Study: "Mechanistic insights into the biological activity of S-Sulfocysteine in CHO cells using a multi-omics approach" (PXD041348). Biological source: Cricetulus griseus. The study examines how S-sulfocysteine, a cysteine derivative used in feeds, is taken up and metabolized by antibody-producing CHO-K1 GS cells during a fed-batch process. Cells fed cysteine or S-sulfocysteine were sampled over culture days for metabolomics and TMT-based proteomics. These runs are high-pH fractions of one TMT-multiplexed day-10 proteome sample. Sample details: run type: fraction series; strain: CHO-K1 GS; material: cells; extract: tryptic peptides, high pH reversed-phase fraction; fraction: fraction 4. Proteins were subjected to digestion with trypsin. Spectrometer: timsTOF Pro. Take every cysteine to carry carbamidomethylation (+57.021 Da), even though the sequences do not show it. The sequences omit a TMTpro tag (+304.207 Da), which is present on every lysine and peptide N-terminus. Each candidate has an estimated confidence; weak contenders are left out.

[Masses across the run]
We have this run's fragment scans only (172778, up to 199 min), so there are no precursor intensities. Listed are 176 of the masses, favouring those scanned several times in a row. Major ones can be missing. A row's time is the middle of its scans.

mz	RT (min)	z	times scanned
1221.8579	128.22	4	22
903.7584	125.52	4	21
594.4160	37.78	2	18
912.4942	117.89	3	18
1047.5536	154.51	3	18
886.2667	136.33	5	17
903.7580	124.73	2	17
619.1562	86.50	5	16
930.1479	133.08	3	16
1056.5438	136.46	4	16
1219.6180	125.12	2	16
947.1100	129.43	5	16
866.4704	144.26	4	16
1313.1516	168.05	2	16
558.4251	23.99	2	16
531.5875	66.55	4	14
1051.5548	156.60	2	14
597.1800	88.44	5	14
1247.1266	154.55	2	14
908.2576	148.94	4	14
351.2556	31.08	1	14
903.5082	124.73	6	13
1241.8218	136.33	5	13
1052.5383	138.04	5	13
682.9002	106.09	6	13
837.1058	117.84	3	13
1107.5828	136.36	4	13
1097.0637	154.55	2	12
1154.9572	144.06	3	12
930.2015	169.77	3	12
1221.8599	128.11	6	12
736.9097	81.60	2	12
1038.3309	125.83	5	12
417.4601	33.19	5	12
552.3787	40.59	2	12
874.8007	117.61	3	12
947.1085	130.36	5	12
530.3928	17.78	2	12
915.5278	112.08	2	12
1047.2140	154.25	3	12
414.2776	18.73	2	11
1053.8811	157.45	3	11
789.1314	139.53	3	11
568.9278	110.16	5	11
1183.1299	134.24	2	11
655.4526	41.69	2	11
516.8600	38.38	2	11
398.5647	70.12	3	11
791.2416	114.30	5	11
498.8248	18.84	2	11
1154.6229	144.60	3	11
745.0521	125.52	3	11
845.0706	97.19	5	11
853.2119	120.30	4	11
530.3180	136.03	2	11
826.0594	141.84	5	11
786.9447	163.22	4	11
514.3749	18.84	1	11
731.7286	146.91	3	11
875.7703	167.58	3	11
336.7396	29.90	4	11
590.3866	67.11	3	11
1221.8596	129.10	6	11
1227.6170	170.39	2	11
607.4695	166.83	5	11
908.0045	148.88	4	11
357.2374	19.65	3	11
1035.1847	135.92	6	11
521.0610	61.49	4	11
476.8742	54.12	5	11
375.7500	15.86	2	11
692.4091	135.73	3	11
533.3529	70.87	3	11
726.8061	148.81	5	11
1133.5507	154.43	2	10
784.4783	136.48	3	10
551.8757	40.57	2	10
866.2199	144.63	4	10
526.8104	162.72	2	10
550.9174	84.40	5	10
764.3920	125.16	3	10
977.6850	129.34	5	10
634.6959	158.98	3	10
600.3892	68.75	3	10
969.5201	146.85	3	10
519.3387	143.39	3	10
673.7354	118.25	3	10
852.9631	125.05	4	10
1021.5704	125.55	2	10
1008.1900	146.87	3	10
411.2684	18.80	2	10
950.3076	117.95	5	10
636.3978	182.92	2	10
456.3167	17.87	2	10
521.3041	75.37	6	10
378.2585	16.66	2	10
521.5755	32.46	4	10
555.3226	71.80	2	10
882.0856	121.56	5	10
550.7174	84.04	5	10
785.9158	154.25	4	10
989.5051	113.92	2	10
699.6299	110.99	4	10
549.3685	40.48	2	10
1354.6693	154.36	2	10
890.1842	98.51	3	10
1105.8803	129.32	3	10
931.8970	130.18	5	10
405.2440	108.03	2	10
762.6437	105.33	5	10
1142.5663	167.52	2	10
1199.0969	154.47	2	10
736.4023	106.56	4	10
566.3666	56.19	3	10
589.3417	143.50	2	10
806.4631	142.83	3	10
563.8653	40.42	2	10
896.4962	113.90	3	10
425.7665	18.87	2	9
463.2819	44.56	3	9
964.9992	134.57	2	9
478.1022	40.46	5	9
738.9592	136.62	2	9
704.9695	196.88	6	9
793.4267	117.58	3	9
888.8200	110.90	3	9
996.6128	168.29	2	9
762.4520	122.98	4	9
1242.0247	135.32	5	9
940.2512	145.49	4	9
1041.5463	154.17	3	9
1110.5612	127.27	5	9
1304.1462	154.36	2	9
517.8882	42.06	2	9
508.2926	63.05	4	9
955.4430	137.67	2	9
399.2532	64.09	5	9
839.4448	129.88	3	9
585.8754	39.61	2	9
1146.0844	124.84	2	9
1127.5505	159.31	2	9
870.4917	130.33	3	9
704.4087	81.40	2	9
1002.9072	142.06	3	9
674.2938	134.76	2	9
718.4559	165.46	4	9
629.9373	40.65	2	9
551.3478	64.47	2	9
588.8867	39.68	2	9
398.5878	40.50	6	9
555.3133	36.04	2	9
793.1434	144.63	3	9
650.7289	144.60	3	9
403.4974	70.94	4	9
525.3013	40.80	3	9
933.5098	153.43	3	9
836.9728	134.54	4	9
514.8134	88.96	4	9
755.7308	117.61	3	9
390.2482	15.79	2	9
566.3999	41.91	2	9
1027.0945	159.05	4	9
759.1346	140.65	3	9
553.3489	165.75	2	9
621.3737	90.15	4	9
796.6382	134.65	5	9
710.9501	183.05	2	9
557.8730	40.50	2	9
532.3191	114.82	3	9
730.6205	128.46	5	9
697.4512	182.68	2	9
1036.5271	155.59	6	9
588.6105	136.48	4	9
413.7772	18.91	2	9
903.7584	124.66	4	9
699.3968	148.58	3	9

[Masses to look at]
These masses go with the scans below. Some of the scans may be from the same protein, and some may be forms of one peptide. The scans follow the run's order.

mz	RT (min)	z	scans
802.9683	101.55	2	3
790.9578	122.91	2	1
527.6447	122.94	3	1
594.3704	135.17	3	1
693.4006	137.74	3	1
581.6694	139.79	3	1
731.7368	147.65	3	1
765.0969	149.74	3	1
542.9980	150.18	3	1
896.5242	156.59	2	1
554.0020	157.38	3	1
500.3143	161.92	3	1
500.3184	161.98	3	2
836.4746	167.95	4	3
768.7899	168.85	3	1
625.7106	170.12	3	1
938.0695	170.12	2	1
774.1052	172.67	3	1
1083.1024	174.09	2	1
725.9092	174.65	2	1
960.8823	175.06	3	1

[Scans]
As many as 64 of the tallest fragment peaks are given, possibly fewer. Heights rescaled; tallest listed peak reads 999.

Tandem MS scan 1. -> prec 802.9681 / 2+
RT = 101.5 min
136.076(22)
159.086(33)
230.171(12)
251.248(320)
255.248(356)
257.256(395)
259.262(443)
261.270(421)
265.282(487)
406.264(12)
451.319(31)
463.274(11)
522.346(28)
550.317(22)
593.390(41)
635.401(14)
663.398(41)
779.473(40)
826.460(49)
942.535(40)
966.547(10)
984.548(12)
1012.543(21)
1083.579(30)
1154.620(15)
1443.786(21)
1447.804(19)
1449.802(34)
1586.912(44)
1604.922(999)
Top candidate: TGSIYWAAK
Conf.: 90%
Source protein: Dolichyl-diphosphooligosaccharide--protein glycosyltransferase subunit STT3A (Stt3a, A0A9J7JKB1)
Matched peaks: 1604.92 [precursor], 826.46 [b5], 663.40 [b4], 593.39 [y3], 942.54 [y5], 779.47 [y4], 451.32 [y1], 1083.58 [b7], 136.08 [imm(Y)], 550.32 [b3], 1012.54 [b6], 1154.62 [b8], 635.40 [a4], 984.55 [a6], 406.26 [b1]

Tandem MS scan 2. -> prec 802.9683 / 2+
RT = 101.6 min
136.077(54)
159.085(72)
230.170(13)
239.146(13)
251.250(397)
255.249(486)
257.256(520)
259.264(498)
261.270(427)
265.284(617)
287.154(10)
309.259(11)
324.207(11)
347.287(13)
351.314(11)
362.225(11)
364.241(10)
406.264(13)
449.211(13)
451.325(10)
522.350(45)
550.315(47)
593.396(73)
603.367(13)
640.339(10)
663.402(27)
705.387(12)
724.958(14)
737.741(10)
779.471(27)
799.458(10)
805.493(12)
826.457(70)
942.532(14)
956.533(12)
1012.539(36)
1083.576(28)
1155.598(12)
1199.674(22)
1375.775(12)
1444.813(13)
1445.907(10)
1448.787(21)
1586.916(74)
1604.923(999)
The same precursor as scan 1 and at about the same time. The peaks in common include that scan's b4, b5, b6, b7, y1, y3, y4 and y5.
Top candidate: TGSIYWAAK
Conf.: 90%
Source protein: Dolichyl-diphosphooligosaccharide--protein glycosyltransferase subunit STT3A (Stt3a, A0A9J7JKB1)
Matched peaks: 1604.92 [precursor], 593.40 [y3], 826.46 [b5], 136.08 [imm(Y)], 550.32 [b3], 522.35 [y2], 1012.54 [b6], 1083.58 [b7], 663.40 [b4], 779.47 [y4], 1199.67 [y8], 942.53 [y5], 406.26 [b1], 451.33 [y1]

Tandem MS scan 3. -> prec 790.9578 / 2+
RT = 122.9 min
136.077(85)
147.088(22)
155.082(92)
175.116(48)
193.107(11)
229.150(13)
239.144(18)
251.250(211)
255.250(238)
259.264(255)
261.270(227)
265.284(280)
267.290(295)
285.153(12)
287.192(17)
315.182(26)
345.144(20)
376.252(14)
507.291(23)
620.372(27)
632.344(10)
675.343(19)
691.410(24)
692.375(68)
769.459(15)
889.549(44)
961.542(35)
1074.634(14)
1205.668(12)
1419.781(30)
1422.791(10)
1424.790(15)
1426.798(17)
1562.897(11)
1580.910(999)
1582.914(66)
Top candidate: AMIAVVPGYISR
Conf.: 90%
Source protein: Dolichyl-diphosphooligosaccharide--protein glycosyltransferase subunit STT3A (Stt3a, A0A9J7JKB1)
Matched peaks: 1580.91 [precursor], 136.08 [imm(Y)], 692.38 [y6], 175.12 [y1], 889.55 [b6], 961.54 [y9], 620.37 [b3], 691.41 [b4], 507.29 [b2], 675.34 [y6-NH3], 1074.63 [y10], 376.25 [b1], 1205.67 [y11]

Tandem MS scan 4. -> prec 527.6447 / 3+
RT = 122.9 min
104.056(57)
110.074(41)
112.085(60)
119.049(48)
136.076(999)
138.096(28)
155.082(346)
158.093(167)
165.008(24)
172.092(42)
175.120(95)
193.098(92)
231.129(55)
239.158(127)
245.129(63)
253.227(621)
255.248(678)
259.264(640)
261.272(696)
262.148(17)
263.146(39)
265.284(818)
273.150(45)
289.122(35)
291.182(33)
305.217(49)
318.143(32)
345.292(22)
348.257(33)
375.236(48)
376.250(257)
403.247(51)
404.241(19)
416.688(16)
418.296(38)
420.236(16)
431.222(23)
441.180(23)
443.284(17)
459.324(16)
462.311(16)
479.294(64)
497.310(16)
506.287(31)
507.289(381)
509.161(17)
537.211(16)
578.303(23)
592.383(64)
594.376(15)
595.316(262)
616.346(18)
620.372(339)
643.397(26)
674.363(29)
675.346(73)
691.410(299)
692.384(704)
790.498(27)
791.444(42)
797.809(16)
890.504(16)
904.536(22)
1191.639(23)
The same neutral mass as scan 3, in a different charge state and at about the same time. Recurring here: scan 3's b1, b2, b3, b4 and y1.
Top candidate: AMIAVVPGYISR
Conf.: 99%
Source protein: Dolichyl-diphosphooligosaccharide--protein glycosyltransferase subunit STT3A (Stt3a, A0A9J7JKB1)
Matched peaks: 136.08 [imm(Y)], 507.29 [b2], 155.08 [int PG], 620.37 [b3], 691.41 [b4], 595.32 [y5], 376.25 [b1], 158.09 [y1-NH3], 175.12 [y1], 675.35 [y6-NH3], 479.29 [a2], 592.38 [a3], 245.13 [int MI], 112.09 [imm(R-NH3)], 375.24 [y3], 791.44 [y7], 348.26 [a1], 318.14 [int PGY], 674.36 [y6-H2O], 262.15 [y2], 890.50 [y8]

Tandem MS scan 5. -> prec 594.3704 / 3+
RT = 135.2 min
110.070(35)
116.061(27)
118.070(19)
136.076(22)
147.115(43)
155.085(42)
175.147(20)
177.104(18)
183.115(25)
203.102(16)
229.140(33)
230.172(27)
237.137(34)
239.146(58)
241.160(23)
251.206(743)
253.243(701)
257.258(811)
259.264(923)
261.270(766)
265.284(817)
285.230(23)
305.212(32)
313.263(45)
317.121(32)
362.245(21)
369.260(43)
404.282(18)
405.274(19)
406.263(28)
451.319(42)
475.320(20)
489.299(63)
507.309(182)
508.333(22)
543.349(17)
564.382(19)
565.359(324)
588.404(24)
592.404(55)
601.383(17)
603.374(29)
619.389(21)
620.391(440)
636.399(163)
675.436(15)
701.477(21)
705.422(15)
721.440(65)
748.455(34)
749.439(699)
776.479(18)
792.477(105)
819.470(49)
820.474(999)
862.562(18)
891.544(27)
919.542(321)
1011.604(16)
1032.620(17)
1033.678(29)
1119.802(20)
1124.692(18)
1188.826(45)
Top candidate: TTLEAVILAGGK
Conf.: 99%
Source protein: Leucine-rich repeat and calponin homology domain-containing protein 4 (Lrch4, A0A3L7HPC6)
Matched peaks: 820.47 [b5], 749.44 [b4], 620.39 [b3], 565.36 [y3], 919.54 [b6], 507.31 [b2], 636.40 [y4], 792.48 [a5], 721.44 [a4], 489.30 [b2-H2O], 592.40 [a3], 451.32 [y1], 305.21 [intact tag], 406.26 [b1], 891.54 [a6], 508.33 [y2], 862.56 [y6], 1032.62 [b7]

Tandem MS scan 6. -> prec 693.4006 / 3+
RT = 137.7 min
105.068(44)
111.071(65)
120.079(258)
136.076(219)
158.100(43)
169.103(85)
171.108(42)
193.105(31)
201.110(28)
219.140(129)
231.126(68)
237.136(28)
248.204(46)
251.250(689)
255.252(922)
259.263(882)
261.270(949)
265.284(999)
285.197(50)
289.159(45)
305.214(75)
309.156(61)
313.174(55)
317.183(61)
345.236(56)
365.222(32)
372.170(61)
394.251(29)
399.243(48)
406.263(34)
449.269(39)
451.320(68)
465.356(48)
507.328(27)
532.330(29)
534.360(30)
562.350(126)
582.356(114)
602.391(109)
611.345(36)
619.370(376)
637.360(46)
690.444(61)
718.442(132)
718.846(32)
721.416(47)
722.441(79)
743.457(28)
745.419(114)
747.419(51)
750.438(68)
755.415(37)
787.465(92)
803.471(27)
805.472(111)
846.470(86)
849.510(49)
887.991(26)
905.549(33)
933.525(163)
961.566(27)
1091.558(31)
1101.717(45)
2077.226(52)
Top candidate: SGIGVSQVLSTYMK
Conf.: 99%
Source protein: Dolichyl-diphosphooligosaccharide--protein glycosyltransferase subunit STT3A (Stt3a, A0A9J7JKB1)
Matched peaks: 619.37 [b4], 136.08 [imm(Y)], 933.53 [b7], 718.44 [b5], 562.35 [b3], 582.36 [y2], 745.42 [y3], 805.47 [b6], 787.47 [b6-H2O], 846.47 [y4], 305.21 [intact tag], 451.32 [y1], 690.44 [a5], 721.42 [y10-H2O++], 637.36 [y8++], 449.27 [b2], 534.36 [a3]

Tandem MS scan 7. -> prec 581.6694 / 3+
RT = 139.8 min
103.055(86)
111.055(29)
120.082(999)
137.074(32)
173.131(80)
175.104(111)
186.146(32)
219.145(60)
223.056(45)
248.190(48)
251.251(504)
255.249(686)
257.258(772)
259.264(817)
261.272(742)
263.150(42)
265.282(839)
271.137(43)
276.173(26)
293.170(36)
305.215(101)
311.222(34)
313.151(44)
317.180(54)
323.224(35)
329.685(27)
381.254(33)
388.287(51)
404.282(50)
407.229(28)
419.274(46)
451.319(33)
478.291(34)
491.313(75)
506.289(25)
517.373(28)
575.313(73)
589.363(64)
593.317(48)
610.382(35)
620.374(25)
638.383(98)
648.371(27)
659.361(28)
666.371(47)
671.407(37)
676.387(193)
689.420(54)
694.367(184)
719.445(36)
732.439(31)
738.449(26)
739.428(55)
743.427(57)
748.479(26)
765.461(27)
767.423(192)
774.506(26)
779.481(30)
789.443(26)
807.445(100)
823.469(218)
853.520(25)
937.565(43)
Top candidate: NSSTLLFSSLITR
Conf.: 99%
Source protein: tRNA (32-2'-O)-methyltransferase regulator THADA (Thada, A0A9J7G4P3)
Matched peaks: 120.08 [imm(F)], 823.47 [y7], 676.39 [y6], 694.37 [b4], 305.22 [intact tag], 807.45 [b5], 575.31 [b3-H2O], 589.36 [y5], 593.32 [b3], 666.37 [a4], 478.29 [a2], 659.36 [y6-NH3], 789.44 [b5-H2O], 506.29 [b2]

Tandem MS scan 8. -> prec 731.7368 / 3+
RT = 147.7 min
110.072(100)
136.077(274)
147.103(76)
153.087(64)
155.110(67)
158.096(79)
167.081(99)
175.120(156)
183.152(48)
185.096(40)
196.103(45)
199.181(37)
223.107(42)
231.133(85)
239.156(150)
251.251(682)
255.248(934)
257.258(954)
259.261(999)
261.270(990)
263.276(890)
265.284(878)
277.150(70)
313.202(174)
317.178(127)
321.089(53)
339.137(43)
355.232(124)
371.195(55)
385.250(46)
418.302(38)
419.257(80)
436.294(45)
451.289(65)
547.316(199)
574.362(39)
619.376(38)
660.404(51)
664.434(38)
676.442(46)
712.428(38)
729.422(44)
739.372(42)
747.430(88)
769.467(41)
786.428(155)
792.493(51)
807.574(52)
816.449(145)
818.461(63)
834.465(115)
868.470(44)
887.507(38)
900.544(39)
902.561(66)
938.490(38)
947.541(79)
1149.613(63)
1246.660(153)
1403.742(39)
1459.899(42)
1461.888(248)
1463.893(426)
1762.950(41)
Top candidate: NQLSSLPSYICQLPLR
Conf.: 90%
Source protein: Leucine-rich repeat and calponin homology domain-containing protein 4 (Lrch4, A0A3L7HPC6)
Matched peaks: 136.08 [imm(Y)], 547.32 [b2], 175.12 [y1], 786.43 [y6], 1246.66 [y10], 816.45 [b5-H2O], 834.47 [b5], 747.43 [b4], 419.26 [b1], 947.54 [b6], 1149.61 [y9], 660.40 [b3], 385.25 [y3], 729.42 [b4-H2O]

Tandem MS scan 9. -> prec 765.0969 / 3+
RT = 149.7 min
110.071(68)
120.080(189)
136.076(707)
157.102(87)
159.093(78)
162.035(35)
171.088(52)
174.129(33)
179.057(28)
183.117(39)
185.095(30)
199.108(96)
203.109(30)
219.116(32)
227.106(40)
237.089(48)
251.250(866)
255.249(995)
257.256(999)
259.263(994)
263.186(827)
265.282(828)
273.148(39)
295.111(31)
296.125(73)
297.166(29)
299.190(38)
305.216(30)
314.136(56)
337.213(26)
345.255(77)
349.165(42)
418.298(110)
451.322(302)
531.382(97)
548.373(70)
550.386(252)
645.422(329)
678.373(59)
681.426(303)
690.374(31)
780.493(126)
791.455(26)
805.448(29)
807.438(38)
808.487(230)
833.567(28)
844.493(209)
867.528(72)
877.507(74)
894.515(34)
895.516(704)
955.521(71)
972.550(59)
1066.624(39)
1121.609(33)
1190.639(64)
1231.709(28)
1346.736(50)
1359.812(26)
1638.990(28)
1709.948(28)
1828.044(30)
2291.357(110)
Top candidate: LLNYSPESLQYMVK
Conf.: 99%
Source protein: tRNA (32-2'-O)-methyltransferase regulator THADA (Thada, A0A9J7G4P3)
Matched peaks: 136.08 [imm(Y)], 895.52 [b5], 645.42 [b3], 681.43 [y3], 451.32 [y1], 550.39 [y2], 808.49 [b4], 844.49 [y4], 780.49 [a4], 418.30 [b1], 531.38 [b2], 877.51 [b5-H2O], 296.13 [int SPE-H2O], 867.53 [a5], 955.52 [y5-NH3], 1190.64 [b8-H2O], 972.55 [y5], 314.14 [int SPE], 1121.61 [b7], 305.22 [intact tag], 791.46 [b4-NH3]

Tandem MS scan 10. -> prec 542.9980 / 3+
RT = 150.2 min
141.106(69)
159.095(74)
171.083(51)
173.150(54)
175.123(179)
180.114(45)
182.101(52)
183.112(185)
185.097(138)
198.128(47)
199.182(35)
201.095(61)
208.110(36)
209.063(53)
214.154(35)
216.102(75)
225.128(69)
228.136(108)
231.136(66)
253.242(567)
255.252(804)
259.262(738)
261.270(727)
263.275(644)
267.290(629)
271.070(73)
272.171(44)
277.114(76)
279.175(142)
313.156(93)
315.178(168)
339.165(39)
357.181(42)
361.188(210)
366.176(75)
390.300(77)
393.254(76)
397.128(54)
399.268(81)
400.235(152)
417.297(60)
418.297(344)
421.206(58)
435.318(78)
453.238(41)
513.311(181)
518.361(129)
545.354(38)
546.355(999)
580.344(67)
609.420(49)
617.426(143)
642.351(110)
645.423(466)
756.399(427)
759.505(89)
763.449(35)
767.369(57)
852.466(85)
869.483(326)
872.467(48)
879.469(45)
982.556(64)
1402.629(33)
Top candidate: LQVILNEIQPR
Conf.: 99%
Source protein: tRNA (32-2'-O)-methyltransferase regulator THADA (Thada, A0A9J7G4P3)
Matched peaks: 546.36 [b2], 645.42 [b3], 756.40 [y6], 418.30 [b1], 869.48 [y7], 513.31 [y4], 400.24 [y3], 617.43 [a3], 518.36 [a2], 642.35 [y5], 852.47 [y7-NH3], 390.30 [a1], 982.56 [y8], 272.17 [y2]

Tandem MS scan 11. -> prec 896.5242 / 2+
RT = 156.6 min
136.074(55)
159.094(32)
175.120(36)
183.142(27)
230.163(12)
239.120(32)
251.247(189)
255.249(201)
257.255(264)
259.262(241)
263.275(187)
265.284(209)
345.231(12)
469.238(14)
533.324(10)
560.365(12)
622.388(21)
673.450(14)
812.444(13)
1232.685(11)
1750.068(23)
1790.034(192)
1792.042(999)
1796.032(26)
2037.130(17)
Top candidate: AAILGFTSPVWAVR
Conf.: 90%
Source protein: tRNA (32-2'-O)-methyltransferase regulator THADA (Thada, A0A9J7G4P3)
Matched peaks: 1792.04 [precursor], 175.12 [y1], 159.09 [imm(W)], 673.45 [b4], 345.23 [y3], 560.37 [b3], 1232.69 [y11]

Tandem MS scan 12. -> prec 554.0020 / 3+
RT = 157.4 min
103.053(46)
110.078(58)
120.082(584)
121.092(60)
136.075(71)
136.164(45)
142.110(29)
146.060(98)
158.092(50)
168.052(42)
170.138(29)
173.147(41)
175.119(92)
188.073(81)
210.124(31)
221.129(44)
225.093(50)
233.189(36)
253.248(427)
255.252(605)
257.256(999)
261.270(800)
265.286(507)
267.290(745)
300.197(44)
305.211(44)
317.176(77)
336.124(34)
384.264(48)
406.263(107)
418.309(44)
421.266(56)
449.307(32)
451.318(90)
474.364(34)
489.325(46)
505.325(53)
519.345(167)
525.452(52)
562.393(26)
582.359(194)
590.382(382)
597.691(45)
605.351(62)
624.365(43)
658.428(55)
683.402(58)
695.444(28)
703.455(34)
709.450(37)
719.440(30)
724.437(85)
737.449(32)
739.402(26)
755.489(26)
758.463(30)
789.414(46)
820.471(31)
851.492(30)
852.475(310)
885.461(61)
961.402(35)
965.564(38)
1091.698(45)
Top candidate: TLAFDLLMK
Conf.: 99%
Source protein: tRNA (32-2'-O)-methyltransferase regulator THADA (Thada, A0A9J7G4P3)
Matched peaks: 120.08 [imm(F)], 590.38 [b3], 852.48 [b5], 582.36 [y2], 519.35 [b2], 406.26 [b1], 451.32 [y1], 305.21 [intact tag], 965.56 [b6], 709.45 [a4], 737.45 [b4], 719.44 [b4-H2O], 695.44 [y3], 562.39 [a3]

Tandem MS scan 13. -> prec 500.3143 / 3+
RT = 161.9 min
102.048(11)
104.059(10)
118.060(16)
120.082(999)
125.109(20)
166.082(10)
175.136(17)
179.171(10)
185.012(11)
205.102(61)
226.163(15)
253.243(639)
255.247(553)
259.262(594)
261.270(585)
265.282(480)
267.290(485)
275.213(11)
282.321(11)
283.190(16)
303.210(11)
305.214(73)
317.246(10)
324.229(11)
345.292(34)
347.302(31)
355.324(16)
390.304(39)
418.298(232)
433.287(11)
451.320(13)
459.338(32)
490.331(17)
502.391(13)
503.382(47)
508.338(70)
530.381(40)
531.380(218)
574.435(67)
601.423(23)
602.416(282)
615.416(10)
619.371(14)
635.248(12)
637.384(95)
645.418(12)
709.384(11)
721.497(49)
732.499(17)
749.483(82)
Top candidate: LLAFLEGK
Conf.: 90%
Source protein: tRNA (32-2'-O)-methyltransferase regulator THADA (Thada, A0A9J7G4P3)
Matched peaks: 120.08 [imm(F)], 602.42 [b3], 418.30 [b1], 531.38 [b2], 637.38 [y3], 749.48 [b4], 305.21 [intact tag], 508.34 [y2], 503.38 [a2], 390.30 [a1], 490.33 [y2-H2O], 226.16 [y1++], 619.37 [y3-H2O], 451.32 [y1]

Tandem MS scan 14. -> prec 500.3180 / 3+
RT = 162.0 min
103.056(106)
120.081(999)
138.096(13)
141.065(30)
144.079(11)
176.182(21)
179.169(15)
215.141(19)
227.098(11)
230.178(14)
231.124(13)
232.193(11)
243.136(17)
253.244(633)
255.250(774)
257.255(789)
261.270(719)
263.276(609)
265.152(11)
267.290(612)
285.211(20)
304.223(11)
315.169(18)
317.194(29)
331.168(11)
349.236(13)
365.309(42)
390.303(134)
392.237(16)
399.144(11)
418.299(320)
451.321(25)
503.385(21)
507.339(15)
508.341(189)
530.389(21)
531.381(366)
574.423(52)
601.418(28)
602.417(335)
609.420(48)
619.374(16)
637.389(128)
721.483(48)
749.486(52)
Same precursor as scan 13 and at about the same time. Recurring here: scan 13's b1, b2, b3, b4, y1, y2 and y3.
Top candidate: LLAFLEGK
Conf.: 99%
Source protein: tRNA (32-2'-O)-methyltransferase regulator THADA (Thada, A0A9J7G4P3)
Matched peaks: 120.08 [imm(F)], 531.38 [b2], 602.42 [b3], 418.30 [b1], 508.34 [y2], 390.30 [a1], 637.39 [y3], 574.42 [a3], 749.49 [b4], 451.32 [y1], 503.39 [a2], 619.37 [y3-H2O]

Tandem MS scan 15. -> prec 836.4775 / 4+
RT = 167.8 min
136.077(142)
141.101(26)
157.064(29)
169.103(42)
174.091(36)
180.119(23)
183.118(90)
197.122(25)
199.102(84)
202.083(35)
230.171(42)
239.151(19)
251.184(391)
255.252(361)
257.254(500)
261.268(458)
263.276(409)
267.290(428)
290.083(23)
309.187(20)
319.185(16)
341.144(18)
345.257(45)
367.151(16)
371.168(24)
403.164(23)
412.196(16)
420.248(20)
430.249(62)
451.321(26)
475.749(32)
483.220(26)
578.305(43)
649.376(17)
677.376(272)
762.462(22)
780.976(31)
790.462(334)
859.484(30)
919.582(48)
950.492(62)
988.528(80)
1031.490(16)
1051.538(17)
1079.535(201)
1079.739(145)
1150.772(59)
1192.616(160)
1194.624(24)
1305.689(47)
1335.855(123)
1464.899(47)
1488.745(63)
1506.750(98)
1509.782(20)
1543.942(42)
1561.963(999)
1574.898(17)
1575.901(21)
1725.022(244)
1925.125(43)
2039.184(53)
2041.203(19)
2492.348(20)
Top candidate: no peptide assigned
A peptide near this m/z would explain some peaks: DGTVLCELINSLYPEGQAPVKK, 4+, precursor 836.72. Ions: 451.32 [y1], 677.38 [b4], 790.46 [b5], 950.49 [b6], 1079.54 [b7], 1079.74 [y4], 1192.62 [b8], 1335.86 [y7], 1464.90 [y8], 1561.96 [y9], 1725.02 [y10], 1925.13 [y12], 2039.18 [y13]

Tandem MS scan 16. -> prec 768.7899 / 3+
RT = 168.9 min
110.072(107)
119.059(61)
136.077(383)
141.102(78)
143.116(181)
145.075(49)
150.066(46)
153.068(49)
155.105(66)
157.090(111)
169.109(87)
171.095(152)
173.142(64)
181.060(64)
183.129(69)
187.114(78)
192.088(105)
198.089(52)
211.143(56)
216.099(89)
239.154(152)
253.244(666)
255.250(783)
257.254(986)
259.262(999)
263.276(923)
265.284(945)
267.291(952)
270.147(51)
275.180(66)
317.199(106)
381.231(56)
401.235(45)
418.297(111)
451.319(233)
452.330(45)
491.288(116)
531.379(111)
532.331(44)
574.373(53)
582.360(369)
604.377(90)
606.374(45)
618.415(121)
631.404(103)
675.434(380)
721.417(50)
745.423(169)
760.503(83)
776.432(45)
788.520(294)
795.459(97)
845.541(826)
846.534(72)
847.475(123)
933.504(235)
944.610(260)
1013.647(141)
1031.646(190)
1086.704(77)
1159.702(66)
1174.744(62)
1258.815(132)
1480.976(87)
Relative to scan 6, this peptide measures about 226.17 Da heavier. The peaks in common include scan 6's y1, y2 and y3. Shifted by that mass: scan 6's b2 to 675.43 (b4 here), b3 to 788.52 (b5 here), b4 to 845.54 (b6 here), b5 to 944.61 (b7 here), b6 to 1031.65 (b8 here).
Top candidate: ILSGIGVSQVLSTYMK
Conf.: 99%
Source protein: Dolichyl-diphosphooligosaccharide--protein glycosyltransferase subunit STT3A (Stt3a, A0A9J7JKB1)
Matched peaks: 845.54 [b6], 136.08 [imm(Y)], 675.43 [b4], 582.36 [y2], 788.52 [b5], 944.61 [b7], 933.50 [y5], 451.32 [y1], 1031.65 [b8], 745.42 [y3], 618.42 [b3], 531.38 [b2], 418.30 [b1], 1159.70 [b9]

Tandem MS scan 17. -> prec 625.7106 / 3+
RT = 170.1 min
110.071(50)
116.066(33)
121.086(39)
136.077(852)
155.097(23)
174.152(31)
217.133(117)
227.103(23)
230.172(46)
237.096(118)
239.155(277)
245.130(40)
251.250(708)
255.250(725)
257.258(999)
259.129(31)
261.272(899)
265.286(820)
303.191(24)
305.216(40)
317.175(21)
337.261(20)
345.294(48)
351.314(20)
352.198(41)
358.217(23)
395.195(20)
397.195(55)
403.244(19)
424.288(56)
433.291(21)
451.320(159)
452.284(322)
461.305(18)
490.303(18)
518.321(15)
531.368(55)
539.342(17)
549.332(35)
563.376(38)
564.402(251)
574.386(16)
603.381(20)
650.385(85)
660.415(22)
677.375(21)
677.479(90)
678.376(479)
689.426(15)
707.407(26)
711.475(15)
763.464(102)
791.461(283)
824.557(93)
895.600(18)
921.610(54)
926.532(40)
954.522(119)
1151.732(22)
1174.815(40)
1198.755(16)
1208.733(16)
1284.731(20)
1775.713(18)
Top candidate: FPELYPFLLK
Conf.: 99%
Source protein: tRNA (32-2'-O)-methyltransferase regulator THADA (Thada, A0A9J7G4P3)
Matched peaks: 136.08 [imm(Y)], 678.38 [b3], 452.28 [b1], 791.46 [b4], 564.40 [y2], 451.32 [y1], 954.52 [b5], 763.46 [a4], 824.56 [y4], 677.48 [y3], 650.39 [a3], 424.29 [a1], 921.61 [y5], 926.53 [a5], 305.22 [intact tag], 549.33 [b2], 461.31 [y5++]

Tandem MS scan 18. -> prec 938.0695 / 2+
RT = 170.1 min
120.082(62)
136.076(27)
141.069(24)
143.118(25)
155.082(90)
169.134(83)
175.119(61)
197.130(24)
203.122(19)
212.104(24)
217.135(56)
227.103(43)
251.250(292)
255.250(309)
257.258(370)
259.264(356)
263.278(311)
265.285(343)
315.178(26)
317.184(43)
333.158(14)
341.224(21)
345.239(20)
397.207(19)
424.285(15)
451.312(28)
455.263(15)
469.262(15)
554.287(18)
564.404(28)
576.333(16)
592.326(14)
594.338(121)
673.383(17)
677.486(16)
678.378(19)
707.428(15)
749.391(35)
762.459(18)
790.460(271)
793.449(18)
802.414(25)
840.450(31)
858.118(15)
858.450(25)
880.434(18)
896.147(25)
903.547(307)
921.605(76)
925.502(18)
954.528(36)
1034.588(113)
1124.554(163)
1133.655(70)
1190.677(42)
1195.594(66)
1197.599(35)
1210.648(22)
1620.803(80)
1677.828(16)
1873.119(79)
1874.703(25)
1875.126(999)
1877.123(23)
Same neutral mass as scan 17, in a different charge state and at about the same time. The peaks in common include that scan's b3, b5, y1, y2, y3 and y5.
Top candidate: FPELYPFLLK
Conf.: 90%
Source protein: tRNA (32-2'-O)-methyltransferase regulator THADA (Thada, A0A9J7G4P3)
Matched peaks: 1875.13 [precursor], 921.61 [y5], 120.08 [imm(F)], 954.53 [b5], 451.31 [y1], 564.40 [y2], 136.08 [imm(Y)], 678.38 [b3], 677.49 [y3], 424.29 [a1]
Likely interfering peptide: STTPVIMVGPGTGIAPFMGFIQER, 3+, precursor 937.50. Ions: 175.12 [y1], 594.34 [b3], 749.39 [y6], 790.46 [b5], 880.43 [y7], 903.55 [b6], 1034.59 [b7], 1124.55 [y9], 1133.66 [b8], 1190.68 [b9], 1195.59 [y10], 1677.83 [y16]

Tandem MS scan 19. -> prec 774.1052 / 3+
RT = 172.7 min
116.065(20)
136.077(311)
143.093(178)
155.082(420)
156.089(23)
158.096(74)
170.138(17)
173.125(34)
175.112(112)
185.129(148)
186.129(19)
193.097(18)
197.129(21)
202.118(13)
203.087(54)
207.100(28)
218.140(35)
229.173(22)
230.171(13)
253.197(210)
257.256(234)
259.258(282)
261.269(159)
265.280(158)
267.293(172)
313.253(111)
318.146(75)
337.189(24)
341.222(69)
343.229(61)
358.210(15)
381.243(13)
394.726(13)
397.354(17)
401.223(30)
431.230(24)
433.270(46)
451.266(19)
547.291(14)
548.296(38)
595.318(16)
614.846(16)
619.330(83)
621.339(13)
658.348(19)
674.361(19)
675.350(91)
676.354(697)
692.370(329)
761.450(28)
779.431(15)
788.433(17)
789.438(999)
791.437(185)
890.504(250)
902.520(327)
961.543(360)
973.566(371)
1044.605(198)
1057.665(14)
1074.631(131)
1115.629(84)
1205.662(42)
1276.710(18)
Compared with scan 4, the neutral mass is about 739.38 Da heavier. The peaks in common include scan 4's y5, y7 and y8. Moved by the same mass: scan 4's b1 to 1115.63 (b10 here).
Top candidate: DAGAGLLAAAMIAVVPGYISR
Conf.: 99%
Source protein: Dolichyl-diphosphooligosaccharide--protein glycosyltransferase subunit STT3A (Stt3a, A0A9J7JKB1)
Matched peaks: 789.44 [b6], 676.35 [b5], 155.08 [int PG], 973.57 [b8], 961.54 [y9], 692.37 [y6], 902.52 [b7], 136.08 [imm(Y)], 890.50 [y8], 1044.61 [b9], 791.44 [y7], 185.13 [int LA], 1074.63 [y10], 675.35 [y6-NH3], 1115.63 [b10], 619.33 [b4], 318.15 [int PGY], 1205.66 [y11], 548.30 [b3], 431.23 [int PGYI], 197.13 [int VP], 674.36 [y6-H2O], 658.35 [b5-H2O], 1276.71 [y12], 595.32 [y5], 358.21 [y3-NH3]

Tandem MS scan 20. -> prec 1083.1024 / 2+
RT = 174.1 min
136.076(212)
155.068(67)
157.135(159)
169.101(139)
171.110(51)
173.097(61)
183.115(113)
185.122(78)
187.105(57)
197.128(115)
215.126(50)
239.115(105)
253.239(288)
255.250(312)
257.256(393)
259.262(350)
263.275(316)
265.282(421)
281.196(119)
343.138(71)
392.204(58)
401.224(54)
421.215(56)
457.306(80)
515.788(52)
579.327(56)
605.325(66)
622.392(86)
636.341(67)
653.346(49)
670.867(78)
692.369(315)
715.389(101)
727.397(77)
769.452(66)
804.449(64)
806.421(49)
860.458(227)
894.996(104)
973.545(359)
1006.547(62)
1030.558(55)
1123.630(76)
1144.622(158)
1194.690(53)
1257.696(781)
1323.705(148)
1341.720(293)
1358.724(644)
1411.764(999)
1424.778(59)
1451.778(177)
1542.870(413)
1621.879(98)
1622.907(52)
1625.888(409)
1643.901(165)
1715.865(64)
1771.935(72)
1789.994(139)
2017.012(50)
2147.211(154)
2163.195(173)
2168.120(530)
Top candidate: CLNPALGNLTALTYLNL
Conf.: 99%
Source protein: Leucine-rich repeat and calponin homology domain-containing protein 4 (Lrch4, A0A3L7HPC6)
Matched peaks: 1411.76 [b11-H2O], 1257.70 [b9], 1358.72 [b10], 1542.87 [b12], 1625.89 [b13-H2O], 973.55 [b6], 692.37 [b3], 1341.72 [b10-NH3], 860.46 [b5], 136.08 [imm(Y)], 1643.90 [b13], 1144.62 [b8], 605.33 [y5-H2O], 1030.56 [b7]

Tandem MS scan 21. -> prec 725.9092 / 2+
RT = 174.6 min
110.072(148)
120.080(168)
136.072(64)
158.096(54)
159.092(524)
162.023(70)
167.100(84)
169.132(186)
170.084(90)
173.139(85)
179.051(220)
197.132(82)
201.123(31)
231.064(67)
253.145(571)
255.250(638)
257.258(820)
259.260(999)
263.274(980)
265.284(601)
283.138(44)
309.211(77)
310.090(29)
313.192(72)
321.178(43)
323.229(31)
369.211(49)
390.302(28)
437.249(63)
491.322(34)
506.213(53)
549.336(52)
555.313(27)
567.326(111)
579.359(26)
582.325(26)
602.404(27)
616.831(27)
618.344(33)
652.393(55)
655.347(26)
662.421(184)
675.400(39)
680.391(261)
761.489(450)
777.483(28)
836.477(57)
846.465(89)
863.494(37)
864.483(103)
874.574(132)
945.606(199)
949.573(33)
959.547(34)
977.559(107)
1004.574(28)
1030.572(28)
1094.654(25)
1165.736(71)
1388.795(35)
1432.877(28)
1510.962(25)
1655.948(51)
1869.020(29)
Top candidate: LMLVLAPVMC
Conf.: 85%
Source protein: Dolichyl-diphosphooligosaccharide--protein glycosyltransferase subunit STT3A (Stt3a, A0A9J7JKB1)
Matched peaks: 761.49 [b4], 179.05 [y1], 945.61 [b6], 662.42 [b3], 874.57 [b5], 506.21 [y4], 549.34 [b2], 310.09 [y2], 390.30 [a1]

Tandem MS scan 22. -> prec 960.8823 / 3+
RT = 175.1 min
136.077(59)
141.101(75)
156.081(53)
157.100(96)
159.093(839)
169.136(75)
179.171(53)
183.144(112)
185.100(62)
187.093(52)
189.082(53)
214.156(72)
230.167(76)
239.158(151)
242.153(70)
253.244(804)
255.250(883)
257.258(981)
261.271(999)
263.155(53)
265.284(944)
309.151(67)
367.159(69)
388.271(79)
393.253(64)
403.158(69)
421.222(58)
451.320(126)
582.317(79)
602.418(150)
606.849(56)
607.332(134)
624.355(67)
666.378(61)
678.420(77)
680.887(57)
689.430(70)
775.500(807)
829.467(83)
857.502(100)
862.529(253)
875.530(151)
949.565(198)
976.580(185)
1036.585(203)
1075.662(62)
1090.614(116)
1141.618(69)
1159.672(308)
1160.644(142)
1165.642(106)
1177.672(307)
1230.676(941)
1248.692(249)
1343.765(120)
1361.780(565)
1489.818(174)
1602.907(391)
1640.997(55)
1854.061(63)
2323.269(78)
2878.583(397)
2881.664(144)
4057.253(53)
Top candidate: ILASWTNSAIQILESSSPNLK
Conf.: 99%
Source protein: tRNA (32-2'-O)-methyltransferase regulator THADA (Thada, A0A9J7G4P3)
Matched peaks: 1230.68 [b9-H2O], 159.09 [imm(W)], 775.50 [y4], 1361.78 [b10], 1602.91 [b12], 1177.67 [b8], 862.53 [y5], 1248.69 [b9], 1036.59 [y7], 949.57 [y6], 976.58 [b6], 1489.82 [b11], 875.53 [b5], 602.42 [b3], 1160.64 [b8-NH3], 451.32 [y1], 1343.77 [b10-H2O], 1090.61 [b7], 1165.64 [y8]

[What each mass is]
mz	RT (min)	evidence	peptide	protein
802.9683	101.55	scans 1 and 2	TGSIYWAAK	Stt3a
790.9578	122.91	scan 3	AMIAVVPGYISR	Stt3a
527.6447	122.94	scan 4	AMIAVVPGYISR	Stt3a
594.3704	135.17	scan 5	TTLEAVILAGGK	Lrch4
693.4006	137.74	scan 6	SGIGVSQVLSTYMK	Stt3a
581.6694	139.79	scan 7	NSSTLLFSSLITR	Thada
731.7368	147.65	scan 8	NQLSSLPSYICQLPLR	Lrch4
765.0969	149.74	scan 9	LLNYSPESLQYMVK	Thada
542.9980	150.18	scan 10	LQVILNEIQPR	Thada
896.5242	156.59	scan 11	AAILGFTSPVWAVR	Thada
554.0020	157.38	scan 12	TLAFDLLMK	Thada
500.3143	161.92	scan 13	LLAFLEGK	Thada
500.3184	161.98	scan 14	LLAFLEGK	Thada
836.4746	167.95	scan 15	unassigned	-
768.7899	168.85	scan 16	ILSGIGVSQVLSTYMK	Stt3a
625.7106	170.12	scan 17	FPELYPFLLK	Thada
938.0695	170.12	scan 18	FPELYPFLLK	Thada
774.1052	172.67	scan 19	DAGAGLLAAAMIAVVPGYISR	Stt3a
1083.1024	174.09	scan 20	CLNPALGNLTALTYLNL	Lrch4
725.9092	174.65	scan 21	LMLVLAPVMC	Stt3a
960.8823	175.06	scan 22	ILASWTNSAIQILESSSPNLK	Thada

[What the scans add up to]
- Scans 1, 2, 3, 4, 6, 16, 19 and 21: 6 peptides of Dolichyl-diphosphooligosaccharide--protein glycosyltransferase subunit STT3A (Stt3a, A0A9J7JKB1). These scans cover residues 188-208, 237-245 and 454-479 of its 753 residues.
- Scans 5, 8 and 20: 3 peptides of Leucine-rich repeat and calponin homology domain-containing protein 4 (Lrch4, A0A3L7HPC6). These scans cover residues 105-121, 124-139 and 636-647 of its 682 residues.
- Scans 7, 9, 10, 11, 12, 13, 14, 17, 18 and 22: 8 peptides of tRNA (32-2'-O)-methyltransferase regulator THADA (Thada, A0A9J7G4P3). These scans cover residues 390-410, 584-597, 826-834, 1013-1023, 1262-1288, 1314-1323 and 1964-1971 of its 1995 residues.